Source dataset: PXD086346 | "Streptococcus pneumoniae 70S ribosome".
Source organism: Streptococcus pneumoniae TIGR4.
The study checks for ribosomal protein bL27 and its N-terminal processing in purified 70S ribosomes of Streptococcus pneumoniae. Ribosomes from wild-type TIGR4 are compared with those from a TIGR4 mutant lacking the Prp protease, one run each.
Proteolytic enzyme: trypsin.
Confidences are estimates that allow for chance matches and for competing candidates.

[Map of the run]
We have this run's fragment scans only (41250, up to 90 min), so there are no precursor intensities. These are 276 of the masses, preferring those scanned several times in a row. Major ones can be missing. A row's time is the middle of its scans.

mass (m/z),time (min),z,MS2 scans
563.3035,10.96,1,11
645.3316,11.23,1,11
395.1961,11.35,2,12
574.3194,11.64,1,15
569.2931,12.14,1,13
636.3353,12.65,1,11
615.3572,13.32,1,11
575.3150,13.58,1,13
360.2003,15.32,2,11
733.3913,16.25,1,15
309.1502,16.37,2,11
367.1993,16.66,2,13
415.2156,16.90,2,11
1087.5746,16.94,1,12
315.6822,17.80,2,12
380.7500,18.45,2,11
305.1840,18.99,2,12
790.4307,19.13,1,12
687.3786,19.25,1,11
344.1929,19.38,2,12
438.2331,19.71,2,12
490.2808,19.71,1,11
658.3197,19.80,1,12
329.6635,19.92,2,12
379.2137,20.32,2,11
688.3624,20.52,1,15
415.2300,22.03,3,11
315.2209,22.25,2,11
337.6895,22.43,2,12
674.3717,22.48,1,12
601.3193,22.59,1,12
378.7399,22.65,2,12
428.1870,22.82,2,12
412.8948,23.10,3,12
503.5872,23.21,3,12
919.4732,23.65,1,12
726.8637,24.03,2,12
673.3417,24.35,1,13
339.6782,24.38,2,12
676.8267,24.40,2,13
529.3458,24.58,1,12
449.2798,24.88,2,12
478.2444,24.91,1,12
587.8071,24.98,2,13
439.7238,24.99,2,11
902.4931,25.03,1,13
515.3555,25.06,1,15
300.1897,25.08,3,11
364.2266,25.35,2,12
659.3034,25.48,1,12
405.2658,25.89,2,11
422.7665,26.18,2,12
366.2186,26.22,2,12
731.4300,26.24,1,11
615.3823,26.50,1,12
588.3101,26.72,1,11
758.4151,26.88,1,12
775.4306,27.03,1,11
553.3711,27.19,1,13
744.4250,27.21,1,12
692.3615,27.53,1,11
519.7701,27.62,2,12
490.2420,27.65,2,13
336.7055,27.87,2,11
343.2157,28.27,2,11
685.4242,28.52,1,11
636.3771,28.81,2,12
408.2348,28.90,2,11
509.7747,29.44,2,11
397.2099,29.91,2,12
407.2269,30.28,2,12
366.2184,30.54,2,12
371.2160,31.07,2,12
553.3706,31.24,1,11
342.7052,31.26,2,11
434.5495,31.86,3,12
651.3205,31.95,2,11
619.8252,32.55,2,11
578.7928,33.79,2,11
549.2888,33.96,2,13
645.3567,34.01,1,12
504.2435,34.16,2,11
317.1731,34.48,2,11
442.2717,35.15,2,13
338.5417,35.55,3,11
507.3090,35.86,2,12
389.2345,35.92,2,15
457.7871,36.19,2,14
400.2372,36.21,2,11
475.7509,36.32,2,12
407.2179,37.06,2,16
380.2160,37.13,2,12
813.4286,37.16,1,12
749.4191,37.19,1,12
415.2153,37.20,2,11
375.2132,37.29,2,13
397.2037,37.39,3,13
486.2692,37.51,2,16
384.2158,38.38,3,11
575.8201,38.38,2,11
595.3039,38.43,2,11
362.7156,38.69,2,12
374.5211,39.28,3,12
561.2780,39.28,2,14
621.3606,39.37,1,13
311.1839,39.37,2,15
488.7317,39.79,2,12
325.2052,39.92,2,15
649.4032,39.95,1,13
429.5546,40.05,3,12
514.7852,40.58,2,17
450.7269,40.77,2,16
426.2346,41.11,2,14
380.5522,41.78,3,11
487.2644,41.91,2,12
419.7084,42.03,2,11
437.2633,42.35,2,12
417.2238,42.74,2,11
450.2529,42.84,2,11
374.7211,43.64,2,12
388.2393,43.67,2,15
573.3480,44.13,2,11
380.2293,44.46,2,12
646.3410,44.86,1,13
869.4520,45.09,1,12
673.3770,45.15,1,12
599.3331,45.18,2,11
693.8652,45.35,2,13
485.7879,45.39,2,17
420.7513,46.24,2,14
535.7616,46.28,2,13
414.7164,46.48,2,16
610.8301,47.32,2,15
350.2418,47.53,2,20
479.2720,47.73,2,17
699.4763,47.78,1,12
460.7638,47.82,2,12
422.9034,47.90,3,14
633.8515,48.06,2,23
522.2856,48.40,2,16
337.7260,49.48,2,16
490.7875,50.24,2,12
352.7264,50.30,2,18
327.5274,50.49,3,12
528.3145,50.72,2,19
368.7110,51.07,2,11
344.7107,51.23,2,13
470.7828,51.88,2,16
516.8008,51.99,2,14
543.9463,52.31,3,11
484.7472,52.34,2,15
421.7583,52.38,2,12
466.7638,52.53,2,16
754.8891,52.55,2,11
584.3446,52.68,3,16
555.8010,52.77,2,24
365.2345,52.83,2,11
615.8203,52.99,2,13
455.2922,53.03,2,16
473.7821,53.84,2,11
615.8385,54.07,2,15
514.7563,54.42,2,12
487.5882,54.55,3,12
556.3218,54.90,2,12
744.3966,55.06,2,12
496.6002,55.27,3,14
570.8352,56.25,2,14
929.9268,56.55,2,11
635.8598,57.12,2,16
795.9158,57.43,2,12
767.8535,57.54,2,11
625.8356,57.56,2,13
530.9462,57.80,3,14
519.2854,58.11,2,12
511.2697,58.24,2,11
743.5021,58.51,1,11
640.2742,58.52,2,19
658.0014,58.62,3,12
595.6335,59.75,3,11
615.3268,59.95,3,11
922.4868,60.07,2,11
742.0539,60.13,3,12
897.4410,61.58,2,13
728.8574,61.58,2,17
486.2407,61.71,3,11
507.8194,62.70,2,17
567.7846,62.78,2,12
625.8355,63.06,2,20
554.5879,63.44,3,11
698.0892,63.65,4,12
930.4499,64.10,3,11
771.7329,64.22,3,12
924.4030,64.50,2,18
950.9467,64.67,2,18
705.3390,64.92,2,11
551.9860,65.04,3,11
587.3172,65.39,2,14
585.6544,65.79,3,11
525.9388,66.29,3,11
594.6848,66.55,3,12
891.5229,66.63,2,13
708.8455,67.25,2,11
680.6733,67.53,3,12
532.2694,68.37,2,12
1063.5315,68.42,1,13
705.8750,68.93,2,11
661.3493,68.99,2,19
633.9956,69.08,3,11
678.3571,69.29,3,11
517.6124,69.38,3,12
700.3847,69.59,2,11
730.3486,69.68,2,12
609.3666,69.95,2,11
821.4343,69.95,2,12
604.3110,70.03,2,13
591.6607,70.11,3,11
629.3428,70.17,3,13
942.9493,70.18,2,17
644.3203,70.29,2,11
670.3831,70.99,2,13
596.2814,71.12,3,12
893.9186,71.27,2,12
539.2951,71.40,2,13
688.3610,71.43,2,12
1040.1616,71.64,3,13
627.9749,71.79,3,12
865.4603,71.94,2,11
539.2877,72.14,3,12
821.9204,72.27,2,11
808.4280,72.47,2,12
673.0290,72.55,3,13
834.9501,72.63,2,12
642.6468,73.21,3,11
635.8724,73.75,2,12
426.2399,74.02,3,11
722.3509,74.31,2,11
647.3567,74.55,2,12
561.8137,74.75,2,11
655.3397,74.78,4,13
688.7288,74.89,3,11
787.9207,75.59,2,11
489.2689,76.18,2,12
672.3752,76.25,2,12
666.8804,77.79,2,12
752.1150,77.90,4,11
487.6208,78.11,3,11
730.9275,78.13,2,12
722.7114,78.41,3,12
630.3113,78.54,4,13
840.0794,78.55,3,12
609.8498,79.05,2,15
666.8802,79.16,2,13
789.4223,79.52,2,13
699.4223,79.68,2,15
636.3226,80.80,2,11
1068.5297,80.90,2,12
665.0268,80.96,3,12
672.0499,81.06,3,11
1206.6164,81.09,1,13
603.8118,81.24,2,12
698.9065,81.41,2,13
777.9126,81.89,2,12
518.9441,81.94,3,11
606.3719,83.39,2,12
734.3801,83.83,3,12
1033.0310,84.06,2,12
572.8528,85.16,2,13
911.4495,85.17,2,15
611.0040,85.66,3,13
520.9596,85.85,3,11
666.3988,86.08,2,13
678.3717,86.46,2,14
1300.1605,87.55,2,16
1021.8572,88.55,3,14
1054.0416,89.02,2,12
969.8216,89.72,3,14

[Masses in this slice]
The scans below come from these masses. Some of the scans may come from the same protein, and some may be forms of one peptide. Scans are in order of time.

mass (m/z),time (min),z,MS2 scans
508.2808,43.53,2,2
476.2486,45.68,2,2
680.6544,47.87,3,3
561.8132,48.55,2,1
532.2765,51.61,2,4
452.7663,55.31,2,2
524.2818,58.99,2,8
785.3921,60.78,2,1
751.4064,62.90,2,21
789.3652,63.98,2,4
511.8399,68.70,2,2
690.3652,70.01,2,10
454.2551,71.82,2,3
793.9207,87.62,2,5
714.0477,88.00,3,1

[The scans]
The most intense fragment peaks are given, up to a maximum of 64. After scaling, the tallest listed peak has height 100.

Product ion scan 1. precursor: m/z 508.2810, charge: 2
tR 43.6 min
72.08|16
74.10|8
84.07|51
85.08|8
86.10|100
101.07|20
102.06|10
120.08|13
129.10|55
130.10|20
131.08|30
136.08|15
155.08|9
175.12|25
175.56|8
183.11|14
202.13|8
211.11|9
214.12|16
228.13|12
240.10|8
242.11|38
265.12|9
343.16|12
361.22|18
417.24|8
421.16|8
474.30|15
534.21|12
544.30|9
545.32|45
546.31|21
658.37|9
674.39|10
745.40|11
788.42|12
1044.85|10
Explained peaks: 175.12 (y1), 361.22 (y3), 474.30 (y4), 788.42 (y7), 228.13 (b2), 343.16 (b3), 211.11 (b2-NH3), 72.08 (immonium V), 86.10 (immonium L/I), 101.07 (immonium Q)
Best candidate: LNDQALSVR
Assignment confidence: near certain, 99%
Protein: UvrABC system protein A (uvrA, P63384)

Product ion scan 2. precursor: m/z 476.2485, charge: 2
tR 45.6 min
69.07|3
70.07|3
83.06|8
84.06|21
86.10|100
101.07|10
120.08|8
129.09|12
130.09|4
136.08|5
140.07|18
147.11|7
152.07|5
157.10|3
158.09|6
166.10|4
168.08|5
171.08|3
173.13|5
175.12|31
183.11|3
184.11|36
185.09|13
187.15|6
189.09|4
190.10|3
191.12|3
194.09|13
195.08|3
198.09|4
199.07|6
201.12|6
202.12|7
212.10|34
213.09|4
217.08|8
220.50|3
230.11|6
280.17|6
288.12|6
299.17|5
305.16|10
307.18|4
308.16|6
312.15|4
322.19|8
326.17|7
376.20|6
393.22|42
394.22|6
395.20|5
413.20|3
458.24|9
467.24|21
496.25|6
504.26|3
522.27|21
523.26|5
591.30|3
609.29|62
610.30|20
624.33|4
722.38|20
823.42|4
Explained peaks: 175.12 (y1), 322.19 (y2), 393.22 (y3), 522.27 (y4), 609.29 (y5), 722.38 (y6), 823.42 (y7), 230.11 (b2), 158.09 (y1-NH3), 305.16 (y2-NH3), 376.20 (y3-NH3), 504.26 (y4-H2O), 591.30 (y5-H2O), 212.10 (b2-H2O), 213.09 (b2-NH3), 326.17 (b3-NH3), 413.20 (b4-NH3), 101.07 (a1), 202.12 (a2), 467.24 (precursor-H2O^2), 173.13 (int(IS-CO)), 183.11 (int(IS-H2O)), 189.09 (int(SE-CO)), 199.07 (int(SE-H2O)), 201.12 (int(IS)), 217.08 (int(SE)), 288.12 (int(SEA)), 86.10 (immonium L/I), 120.08 (immonium F)
Best candidate: QTISEAFR
Assignment confidence: near certain, 99%
Protein: Methyltransferase (SP_1378, A0A0H2UQI1)

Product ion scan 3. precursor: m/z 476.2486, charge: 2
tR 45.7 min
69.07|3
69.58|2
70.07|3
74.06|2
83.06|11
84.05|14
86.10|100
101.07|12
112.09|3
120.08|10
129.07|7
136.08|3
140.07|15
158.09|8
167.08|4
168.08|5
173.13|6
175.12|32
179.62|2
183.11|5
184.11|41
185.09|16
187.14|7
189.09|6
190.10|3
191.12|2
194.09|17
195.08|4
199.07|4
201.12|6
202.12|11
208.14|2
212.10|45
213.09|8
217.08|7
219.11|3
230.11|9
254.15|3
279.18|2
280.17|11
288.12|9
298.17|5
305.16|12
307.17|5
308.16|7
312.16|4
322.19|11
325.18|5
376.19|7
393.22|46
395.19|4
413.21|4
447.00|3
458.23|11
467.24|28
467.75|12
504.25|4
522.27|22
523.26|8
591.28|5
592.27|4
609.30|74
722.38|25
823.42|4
The same precursor as scan 2 and at about the same time. Shared peaks include that scan's b2, y1, y2, y3, y4, y5 and y6.
Explained peaks: 175.12 (y1), 322.19 (y2), 393.22 (y3), 522.27 (y4), 609.30 (y5), 722.38 (y6), 230.11 (b2), 158.09 (y1-NH3), 305.16 (y2-NH3), 376.19 (y3-NH3), 591.28 (y5-H2O), 592.27 (y5-NH3), 212.10 (b2-H2O), 213.09 (b2-NH3), 325.18 (b3-H2O), 413.21 (b4-NH3), 101.07 (a1), 202.12 (a2), 467.24 (precursor-H2O^2), 173.13 (int(IS-CO)), 183.11 (int(IS-H2O)), 189.09 (int(SE-CO)), 191.12 (int(AF-CO)), 199.07 (int(SE-H2O)), 201.12 (int(IS)), 217.08 (int(SE)), 219.11 (int(AF)), 288.12 (int(SEA)), 74.06 (immonium T), 86.10 (immonium L/I), 112.09 (immonium R-NH3), 120.08 (immonium F)
Best candidate: QTISEAFR
Assignment confidence: near certain, 99%
Protein: Methyltransferase (SP_1378, A0A0H2UQI1)

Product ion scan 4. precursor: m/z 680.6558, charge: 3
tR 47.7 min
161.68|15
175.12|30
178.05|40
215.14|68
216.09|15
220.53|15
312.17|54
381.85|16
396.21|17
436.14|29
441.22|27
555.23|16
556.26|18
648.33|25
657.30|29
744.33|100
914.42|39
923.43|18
Explained peaks: 175.12 (y1), 312.17 (y2), 441.22 (y3), 657.30 (y5), 744.33 (y6), 914.42 (y8), 923.43 (b8-H2O), 215.14 (a2)
Best candidate: ELSQAHFQANGLSTDEHR
Assignment confidence: very likely, 90%
Protein: Methyltransferase (SP_1378, A0A0H2UQI1)

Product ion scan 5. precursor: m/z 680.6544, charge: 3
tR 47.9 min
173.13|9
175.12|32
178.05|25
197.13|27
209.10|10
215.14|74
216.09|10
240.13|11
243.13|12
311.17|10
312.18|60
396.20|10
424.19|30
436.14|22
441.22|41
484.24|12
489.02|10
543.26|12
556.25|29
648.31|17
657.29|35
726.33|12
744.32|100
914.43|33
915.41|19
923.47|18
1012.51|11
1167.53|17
The same precursor as scan 4 and at about the same time. The peaks in common include scan 4's y1, y2, y3, y5, y6 and y8.
Explained peaks: 175.12 (y1), 312.18 (y2), 441.22 (y3), 556.25 (y4), 657.29 (y5), 744.32 (y6), 914.43 (y8), 243.13 (b2), 424.19 (y3-NH3), 726.33 (y6-H2O), 648.31 (b6-H2O), 215.14 (a2), 209.10 (int(AH))
Best candidate: ELSQAHFQANGLSTDEHR
Assignment confidence: very likely, 90%
Protein: Methyltransferase (SP_1378, A0A0H2UQI1)

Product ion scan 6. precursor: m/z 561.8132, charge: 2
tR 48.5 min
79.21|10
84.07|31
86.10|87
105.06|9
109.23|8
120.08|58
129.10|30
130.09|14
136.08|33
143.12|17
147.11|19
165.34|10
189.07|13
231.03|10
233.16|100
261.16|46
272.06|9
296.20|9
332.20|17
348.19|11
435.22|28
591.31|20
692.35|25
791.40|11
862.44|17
Explained peaks: 147.11 (y1), 348.19 (y4), 435.22 (y5), 591.31 (y7), 692.35 (y8), 261.16 (b2), 332.20 (b3), 129.10 (y1-H2O), 130.09 (y1-NH3), 233.16 (a2), 86.10 (immonium L/I), 120.08 (immonium F)
Best candidate: FIAVTGVSGSGK
Assignment confidence: near certain, 99%
Protein: UvrABC system protein A (uvrA, P63384)

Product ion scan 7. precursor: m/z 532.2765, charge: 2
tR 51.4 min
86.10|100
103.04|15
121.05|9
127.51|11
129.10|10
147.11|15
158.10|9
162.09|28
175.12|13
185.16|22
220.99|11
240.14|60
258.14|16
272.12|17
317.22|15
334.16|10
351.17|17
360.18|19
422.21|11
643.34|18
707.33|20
Explained peaks: 147.11 (y1), 351.17 (y3), 422.21 (y4), 707.33 (y7), 258.14 (b3), 129.10 (y1-H2O), 643.34 (y7-CH4SO), 240.14 (b3-H2O), 272.12 (int(VDG)), 86.10 (immonium L/I)
Best candidate: GSLVDGLAM[+15.9949]GK
Assignment confidence: near certain, 99%
Protein: Methyltransferase (SP_1378, A0A0H2UQI1)

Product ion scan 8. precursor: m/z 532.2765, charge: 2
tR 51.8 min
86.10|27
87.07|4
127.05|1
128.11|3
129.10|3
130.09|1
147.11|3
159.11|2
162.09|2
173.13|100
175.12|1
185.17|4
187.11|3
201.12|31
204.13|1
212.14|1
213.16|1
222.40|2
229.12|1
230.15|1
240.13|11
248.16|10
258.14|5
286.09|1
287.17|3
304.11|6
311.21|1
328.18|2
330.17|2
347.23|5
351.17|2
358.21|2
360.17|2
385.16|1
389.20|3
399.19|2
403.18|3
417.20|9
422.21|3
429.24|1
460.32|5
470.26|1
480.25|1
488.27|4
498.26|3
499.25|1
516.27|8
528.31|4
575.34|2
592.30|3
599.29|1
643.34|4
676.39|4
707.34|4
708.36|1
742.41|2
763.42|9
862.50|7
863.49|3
Same precursor as scan 7 and at about the same time. Recurring here: that scan's b3, y1, y3, y4 and y7.
Explained peaks: 147.11 (y1), 204.13 (y2), 351.17 (y3), 422.21 (y4), 707.34 (y7), 258.14 (b3), 129.10 (y1-H2O), 130.09 (y1-NH3), 187.11 (y2-NH3), 287.17 (y3-CH4SO), 358.21 (y4-CH4SO), 528.31 (y6-CH4SO), 643.34 (y7-CH4SO), 742.41 (y8-CH4SO), 127.05 (b2-H2O), 240.13 (b3-H2O), 230.15 (a3), 86.10 (immonium L/I)
Best candidate: GSLVDGLAM[+15.9949]GK
Assignment confidence: near certain, 99%
Protein: Methyltransferase (SP_1378, A0A0H2UQI1)

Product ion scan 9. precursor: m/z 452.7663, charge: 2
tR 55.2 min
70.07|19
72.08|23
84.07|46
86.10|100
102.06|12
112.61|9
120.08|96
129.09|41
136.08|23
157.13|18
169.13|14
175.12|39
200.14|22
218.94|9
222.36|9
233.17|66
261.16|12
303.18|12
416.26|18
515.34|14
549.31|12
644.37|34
Explained peaks: 175.12 (y1), 303.18 (y3), 416.26 (y4), 644.37 (y6), 233.17 (a2), 72.08 (immonium V), 86.10 (immonium L/I), 102.06 (immonium E), 120.08 (immonium F)
Best candidate: FIEVIGAR
Assignment confidence: near certain, 99%
Protein: UvrABC system protein A (uvrA, P63384)

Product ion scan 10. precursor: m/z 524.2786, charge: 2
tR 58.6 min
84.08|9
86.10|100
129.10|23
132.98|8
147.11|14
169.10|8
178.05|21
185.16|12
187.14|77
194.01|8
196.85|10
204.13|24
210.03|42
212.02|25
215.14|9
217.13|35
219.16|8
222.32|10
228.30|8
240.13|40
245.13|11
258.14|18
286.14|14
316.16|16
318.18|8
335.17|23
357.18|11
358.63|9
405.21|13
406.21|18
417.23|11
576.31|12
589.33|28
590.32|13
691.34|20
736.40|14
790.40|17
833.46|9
Compared with scan 7, this peptide measures about 16.00 Da lighter. Recurring here: that scan's b3 and y1. Moved by the same mass: that scan's y3 to 335.17, y4 to 406.21, y7 to 691.34.
Explained peaks: 147.11 (y1), 204.13 (y2), 335.17 (y3), 406.21 (y4), 576.31 (y6), 691.34 (y7), 790.40 (y8), 258.14 (b3), 129.10 (y1-H2O), 240.13 (b3-H2O), 84.08 (immonium K-NH3), 86.10 (immonium L/I)
Best candidate: GSLVDGLAMGK
Assignment confidence: near certain, 99%
Protein: Methyltransferase (SP_1378, A0A0H2UQI1)

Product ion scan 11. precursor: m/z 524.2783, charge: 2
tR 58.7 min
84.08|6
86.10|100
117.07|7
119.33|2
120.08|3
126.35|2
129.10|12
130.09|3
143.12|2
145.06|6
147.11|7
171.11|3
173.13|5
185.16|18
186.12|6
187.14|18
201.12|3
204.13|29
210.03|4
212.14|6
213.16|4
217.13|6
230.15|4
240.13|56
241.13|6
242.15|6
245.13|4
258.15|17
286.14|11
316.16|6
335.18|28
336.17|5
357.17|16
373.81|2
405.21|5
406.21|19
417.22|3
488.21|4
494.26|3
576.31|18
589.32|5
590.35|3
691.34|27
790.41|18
Same precursor as scan 10 and at about the same time. Shared peaks include that scan's b3, y1, y2, y3, y4, y6, y7 and y8.
Explained peaks: 147.11 (y1), 204.13 (y2), 335.18 (y3), 406.21 (y4), 576.31 (y6), 691.34 (y7), 790.41 (y8), 145.06 (b2), 258.15 (b3), 129.10 (y1-H2O), 130.09 (y1-NH3), 186.12 (y2-H2O), 240.13 (b3-H2O), 117.07 (a2), 230.15 (a3), 171.11 (int(GL)), 185.16 (int(LV-CO)), 213.16 (int(LV)), 242.15 (int(GLA)), 286.14 (int(DGL)), 357.17 (int(DGLA)), 84.08 (immonium K-NH3), 86.10 (immonium L/I)
Best candidate: GSLVDGLAMGK
Assignment confidence: near certain, 99%
Protein: Methyltransferase (SP_1378, A0A0H2UQI1)

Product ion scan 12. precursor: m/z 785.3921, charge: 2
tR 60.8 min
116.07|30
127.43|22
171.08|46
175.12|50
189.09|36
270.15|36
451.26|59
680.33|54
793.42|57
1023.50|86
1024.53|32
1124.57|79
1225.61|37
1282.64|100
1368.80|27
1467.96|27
Explained peaks: 175.12 (y1), 451.26 (y3), 680.33 (y5), 793.42 (y6), 1023.50 (y8), 1124.57 (y9), 1225.61 (y10), 1282.64 (y11), 189.09 (b2), 171.08 (b2-H2O), 270.15 (b3-H2O)
Best candidate: STVGTTTEINDYLR
Assignment confidence: near certain, 99%
Protein: UvrABC system protein A (uvrA, P63384)

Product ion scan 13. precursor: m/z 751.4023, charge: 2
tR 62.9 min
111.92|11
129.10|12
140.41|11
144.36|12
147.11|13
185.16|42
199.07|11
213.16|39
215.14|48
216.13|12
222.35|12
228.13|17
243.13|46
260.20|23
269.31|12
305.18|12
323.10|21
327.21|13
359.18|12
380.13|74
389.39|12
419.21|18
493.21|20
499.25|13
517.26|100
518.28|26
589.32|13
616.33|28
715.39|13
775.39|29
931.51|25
Explained peaks: 147.11 (y1), 305.18 (y3), 517.26 (y5), 616.33 (y6), 715.39 (y7), 243.13 (b2), 129.10 (y1-H2O), 216.13 (y2-H2O), 499.25 (y5-H2O), 215.14 (a2)
Best candidate: LEVDTDLVVPDASK isolated at M+1
Assignment confidence: very likely, 85%
Protein: UvrABC system protein A (uvrA, P63384)

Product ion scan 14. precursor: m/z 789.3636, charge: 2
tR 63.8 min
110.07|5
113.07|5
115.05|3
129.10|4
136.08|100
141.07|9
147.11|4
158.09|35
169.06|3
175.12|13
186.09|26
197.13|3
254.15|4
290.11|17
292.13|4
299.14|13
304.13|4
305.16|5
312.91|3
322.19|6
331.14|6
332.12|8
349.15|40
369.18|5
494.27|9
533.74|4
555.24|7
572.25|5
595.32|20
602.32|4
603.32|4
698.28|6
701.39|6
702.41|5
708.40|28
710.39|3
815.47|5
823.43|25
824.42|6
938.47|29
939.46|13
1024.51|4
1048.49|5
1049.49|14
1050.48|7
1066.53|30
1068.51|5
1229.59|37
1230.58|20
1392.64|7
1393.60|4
Explained peaks: 175.12 (y1), 322.19 (y2), 494.27 (y4), 595.32 (y5), 708.40 (y6), 823.43 (y7), 938.47 (y8), 1066.53 (y9), 1229.59 (y10), 1392.64 (y11), 186.09 (b2), 349.15 (b3), 305.16 (y2-NH3), 1048.49 (y9-H2O), 1049.49 (y9-NH3), 169.06 (b2-NH3), 331.14 (b3-H2O), 332.12 (b3-NH3), 158.09 (a2), 136.08 (immonium Y)
Best candidate: NAYYQDDLTTAFR
Assignment confidence: near certain, 99%
Protein: Methyltransferase (SP_1378, A0A0H2UQI1)

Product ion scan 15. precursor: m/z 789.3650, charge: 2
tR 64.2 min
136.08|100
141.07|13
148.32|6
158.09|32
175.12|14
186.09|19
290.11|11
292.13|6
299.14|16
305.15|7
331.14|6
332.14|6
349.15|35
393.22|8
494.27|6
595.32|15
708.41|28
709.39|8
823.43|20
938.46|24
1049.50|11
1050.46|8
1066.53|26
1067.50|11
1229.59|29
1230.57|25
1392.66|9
The same precursor as scan 14 and at about the same time. The peaks in common include scan 14's y4, y5, y6, y7, y8, y9, y10 and y11.
Explained peaks: 175.12 (y1), 393.22 (y3), 494.27 (y4), 595.32 (y5), 708.41 (y6), 823.43 (y7), 938.46 (y8), 1066.53 (y9), 1229.59 (y10), 1392.66 (y11), 186.09 (b2), 349.15 (b3), 1049.50 (y9-NH3), 331.14 (b3-H2O), 158.09 (a2), 136.08 (immonium Y)
Best candidate: NAYYQDDLTTAFR
Assignment confidence: near certain, 99%
Protein: Methyltransferase (SP_1378, A0A0H2UQI1)

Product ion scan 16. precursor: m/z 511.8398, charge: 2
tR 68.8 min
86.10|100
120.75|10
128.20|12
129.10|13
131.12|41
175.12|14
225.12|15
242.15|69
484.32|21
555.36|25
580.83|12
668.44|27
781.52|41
Explained peaks: 175.12 (y1), 484.32 (y4), 555.36 (y5), 668.44 (y6), 781.52 (y7), 242.15 (b2), 225.12 (b2-NH3), 86.10 (immonium L/I)
Best candidate: LQILAPVIR
Assignment confidence: near certain, 99%
Protein: UvrABC system protein A (uvrA, P63384)

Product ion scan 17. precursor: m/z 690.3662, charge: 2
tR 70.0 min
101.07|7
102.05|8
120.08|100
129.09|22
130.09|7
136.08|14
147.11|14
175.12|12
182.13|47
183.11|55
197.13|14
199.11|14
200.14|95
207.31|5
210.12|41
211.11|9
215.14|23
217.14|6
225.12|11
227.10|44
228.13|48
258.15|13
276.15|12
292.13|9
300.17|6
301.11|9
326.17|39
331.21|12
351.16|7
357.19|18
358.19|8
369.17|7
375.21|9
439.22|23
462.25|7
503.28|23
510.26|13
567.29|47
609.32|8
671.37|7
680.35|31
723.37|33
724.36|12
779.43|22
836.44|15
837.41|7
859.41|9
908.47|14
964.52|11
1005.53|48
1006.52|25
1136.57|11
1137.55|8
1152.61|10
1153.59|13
Explained peaks: 147.11 (y1), 276.15 (y2), 439.22 (y3), 510.26 (y4), 567.29 (y5), 680.35 (y6), 779.43 (y7), 908.47 (y8), 1005.53 (y9), 1152.61 (y10), 228.13 (b2), 375.21 (b3), 130.09 (y1-NH3), 258.15 (y2-H2O), 210.12 (b2-H2O), 211.11 (b2-NH3), 357.19 (b3-H2O), 101.07 (a1), 200.14 (a2), 199.11 (int(PE-CO)), 227.10 (int(PE)), 292.13 (int(GAY)), 326.17 (int(PEV)), 102.05 (immonium E), 120.08 (immonium F), 136.08 (immonium Y)
Best candidate: QVFPEVLGAYEK
Assignment confidence: near certain, 99%
Protein: Methyltransferase (SP_1378, A0A0H2UQI1)

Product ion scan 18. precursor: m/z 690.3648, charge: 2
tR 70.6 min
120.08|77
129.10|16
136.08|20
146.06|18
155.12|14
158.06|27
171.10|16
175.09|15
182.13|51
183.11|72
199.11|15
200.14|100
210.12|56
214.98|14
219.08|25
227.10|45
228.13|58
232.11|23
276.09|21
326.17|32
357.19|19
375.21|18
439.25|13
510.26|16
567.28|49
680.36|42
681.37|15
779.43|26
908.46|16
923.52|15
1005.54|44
Same precursor as scan 17. The peaks in common include that scan's b2, b3, y4, y5, y6, y7, y8 and y9.
Explained peaks: 510.26 (y4), 567.28 (y5), 680.36 (y6), 779.43 (y7), 908.46 (y8), 1005.54 (y9), 228.13 (b2), 375.21 (b3), 129.10 (y1-H2O), 210.12 (b2-H2O), 357.19 (b3-H2O), 200.14 (a2), 199.11 (int(PE-CO)), 227.10 (int(PE)), 326.17 (int(PEV)), 120.08 (immonium F), 136.08 (immonium Y)
Best candidate: QVFPEVLGAYEK
Assignment confidence: near certain, 99%
Protein: Methyltransferase (SP_1378, A0A0H2UQI1)

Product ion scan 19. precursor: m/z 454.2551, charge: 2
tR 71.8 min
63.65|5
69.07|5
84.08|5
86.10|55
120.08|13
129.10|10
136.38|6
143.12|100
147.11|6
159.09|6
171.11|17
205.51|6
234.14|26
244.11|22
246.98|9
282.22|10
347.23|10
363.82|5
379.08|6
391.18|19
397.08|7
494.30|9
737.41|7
Explained peaks: 147.11 (y1), 234.14 (y2), 347.23 (y3), 494.30 (y4), 737.41 (y6), 171.11 (b2), 129.10 (y1-H2O), 143.12 (a2), 244.11 (int(GW)), 391.18 (int(GWF)), 84.08 (immonium K-NH3), 86.10 (immonium L/I), 120.08 (immonium F), 159.09 (immonium W)
Best candidate: GLGWFISK
Assignment confidence: near certain, 99%
Protein: Methyltransferase (SP_1378, A0A0H2UQI1)

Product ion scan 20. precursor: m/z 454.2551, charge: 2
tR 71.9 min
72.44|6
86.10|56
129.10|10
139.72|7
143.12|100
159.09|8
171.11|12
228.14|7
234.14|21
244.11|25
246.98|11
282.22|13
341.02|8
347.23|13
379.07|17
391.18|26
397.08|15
The same precursor as scan 19 and at about the same time. The peaks in common include scan 19's b2, y2 and y3.
Explained peaks: 234.14 (y2), 347.23 (y3), 171.11 (b2), 228.14 (b3), 129.10 (y1-H2O), 143.12 (a2), 391.18 (int(GWF)), 86.10 (immonium L/I), 159.09 (immonium W)
Best candidate: GLGWFISK
Assignment confidence: near certain, 98%
Protein: Methyltransferase (SP_1378, A0A0H2UQI1)

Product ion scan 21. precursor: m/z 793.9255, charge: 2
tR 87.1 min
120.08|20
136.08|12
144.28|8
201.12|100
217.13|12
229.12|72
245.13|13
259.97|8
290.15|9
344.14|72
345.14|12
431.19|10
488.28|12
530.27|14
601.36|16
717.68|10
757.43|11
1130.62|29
Explained peaks: 488.28 (y4), 601.36 (y5), 1130.62 (y10), 229.12 (b2), 344.14 (b3), 201.12 (a2), 431.19 (int(PFEG)), 120.08 (immonium F)
Best candidate: DIDIPFEGVINNIK
Assignment confidence: very likely, 90%
Protein: UvrABC system protein A (uvrA, P63384)

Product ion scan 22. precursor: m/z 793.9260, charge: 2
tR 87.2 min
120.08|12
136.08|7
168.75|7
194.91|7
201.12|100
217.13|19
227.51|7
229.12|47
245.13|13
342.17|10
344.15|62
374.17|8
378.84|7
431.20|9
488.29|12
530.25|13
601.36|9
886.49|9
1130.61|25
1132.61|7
The same precursor as scan 21 and at about the same time. Shared peaks include scan 21's b2, b3, y4, y5 and y10.
Explained peaks: 488.29 (y4), 601.36 (y5), 886.49 (y8), 1130.61 (y10), 229.12 (b2), 344.15 (b3), 201.12 (a2), 217.13 (int(PF-CO)), 245.13 (int(PF)), 342.17 (int(INN)), 120.08 (immonium F)
Best candidate: DIDIPFEGVINNIK
Assignment confidence: very likely, 90%
Protein: UvrABC system protein A (uvrA, P63384)

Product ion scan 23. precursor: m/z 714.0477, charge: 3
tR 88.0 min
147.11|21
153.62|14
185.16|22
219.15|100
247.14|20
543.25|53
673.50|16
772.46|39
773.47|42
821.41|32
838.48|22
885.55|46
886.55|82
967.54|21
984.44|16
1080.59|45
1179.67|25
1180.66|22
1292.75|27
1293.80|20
Explained peaks: 147.11 (y1), 838.48 (y7), 967.54 (y8), 1080.59 (y9), 1179.67 (y10), 1292.75 (y11), 247.14 (b2), 219.15 (a2)
Best candidate: FVDDGNTVLVIEHNLDVIK
Assignment confidence: very likely, 90%
Protein: UvrABC system protein A (uvrA, P63384)

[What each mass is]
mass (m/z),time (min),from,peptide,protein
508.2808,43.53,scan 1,LNDQALSVR,uvrA
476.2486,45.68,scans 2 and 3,QTISEAFR,Methyltransferase (A0A0H2UQI1)
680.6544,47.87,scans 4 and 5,ELSQAHFQANGLSTDEHR,Methyltransferase (A0A0H2UQI1)
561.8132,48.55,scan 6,FIAVTGVSGSGK,uvrA
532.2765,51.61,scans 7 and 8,GSLVDGLAM[+15.9949]GK,Methyltransferase (A0A0H2UQI1)
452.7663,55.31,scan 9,FIEVIGAR,uvrA
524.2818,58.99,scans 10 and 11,GSLVDGLAMGK,Methyltransferase (A0A0H2UQI1)
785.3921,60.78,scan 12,STVGTTTEINDYLR,uvrA
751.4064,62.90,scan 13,LEVDTDLVVPDASK isolated at M+1,uvrA
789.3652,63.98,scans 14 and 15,NAYYQDDLTTAFR,Methyltransferase (A0A0H2UQI1)
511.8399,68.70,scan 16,LQILAPVIR,uvrA
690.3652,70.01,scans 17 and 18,QVFPEVLGAYEK,Methyltransferase (A0A0H2UQI1)
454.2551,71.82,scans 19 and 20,GLGWFISK,Methyltransferase (A0A0H2UQI1)
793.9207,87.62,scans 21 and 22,DIDIPFEGVINNIK,uvrA
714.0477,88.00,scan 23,FVDDGNTVLVIEHNLDVIK,uvrA

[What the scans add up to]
- Scans 1, 6, 9, 12, 13, 16, 21, 22 and 23: 8 peptides of UvrABC system protein A (uvrA, P63384). These scans cover residues 97-110, 149-157, 285-298, 368-381, 413-421, 613-620, 636-647 and 878-896 of its 943 residues.
- Scans 2, 3, 4, 5, 7, 8, 10, 11, 14, 15, 17, 18, 19 and 20: 6 peptides of Methyltransferase (SP_1378, A0A0H2UQI1). These scans cover residues 60-67, 89-101, 136-155, 207-217 and 252-269 of its 390 residues.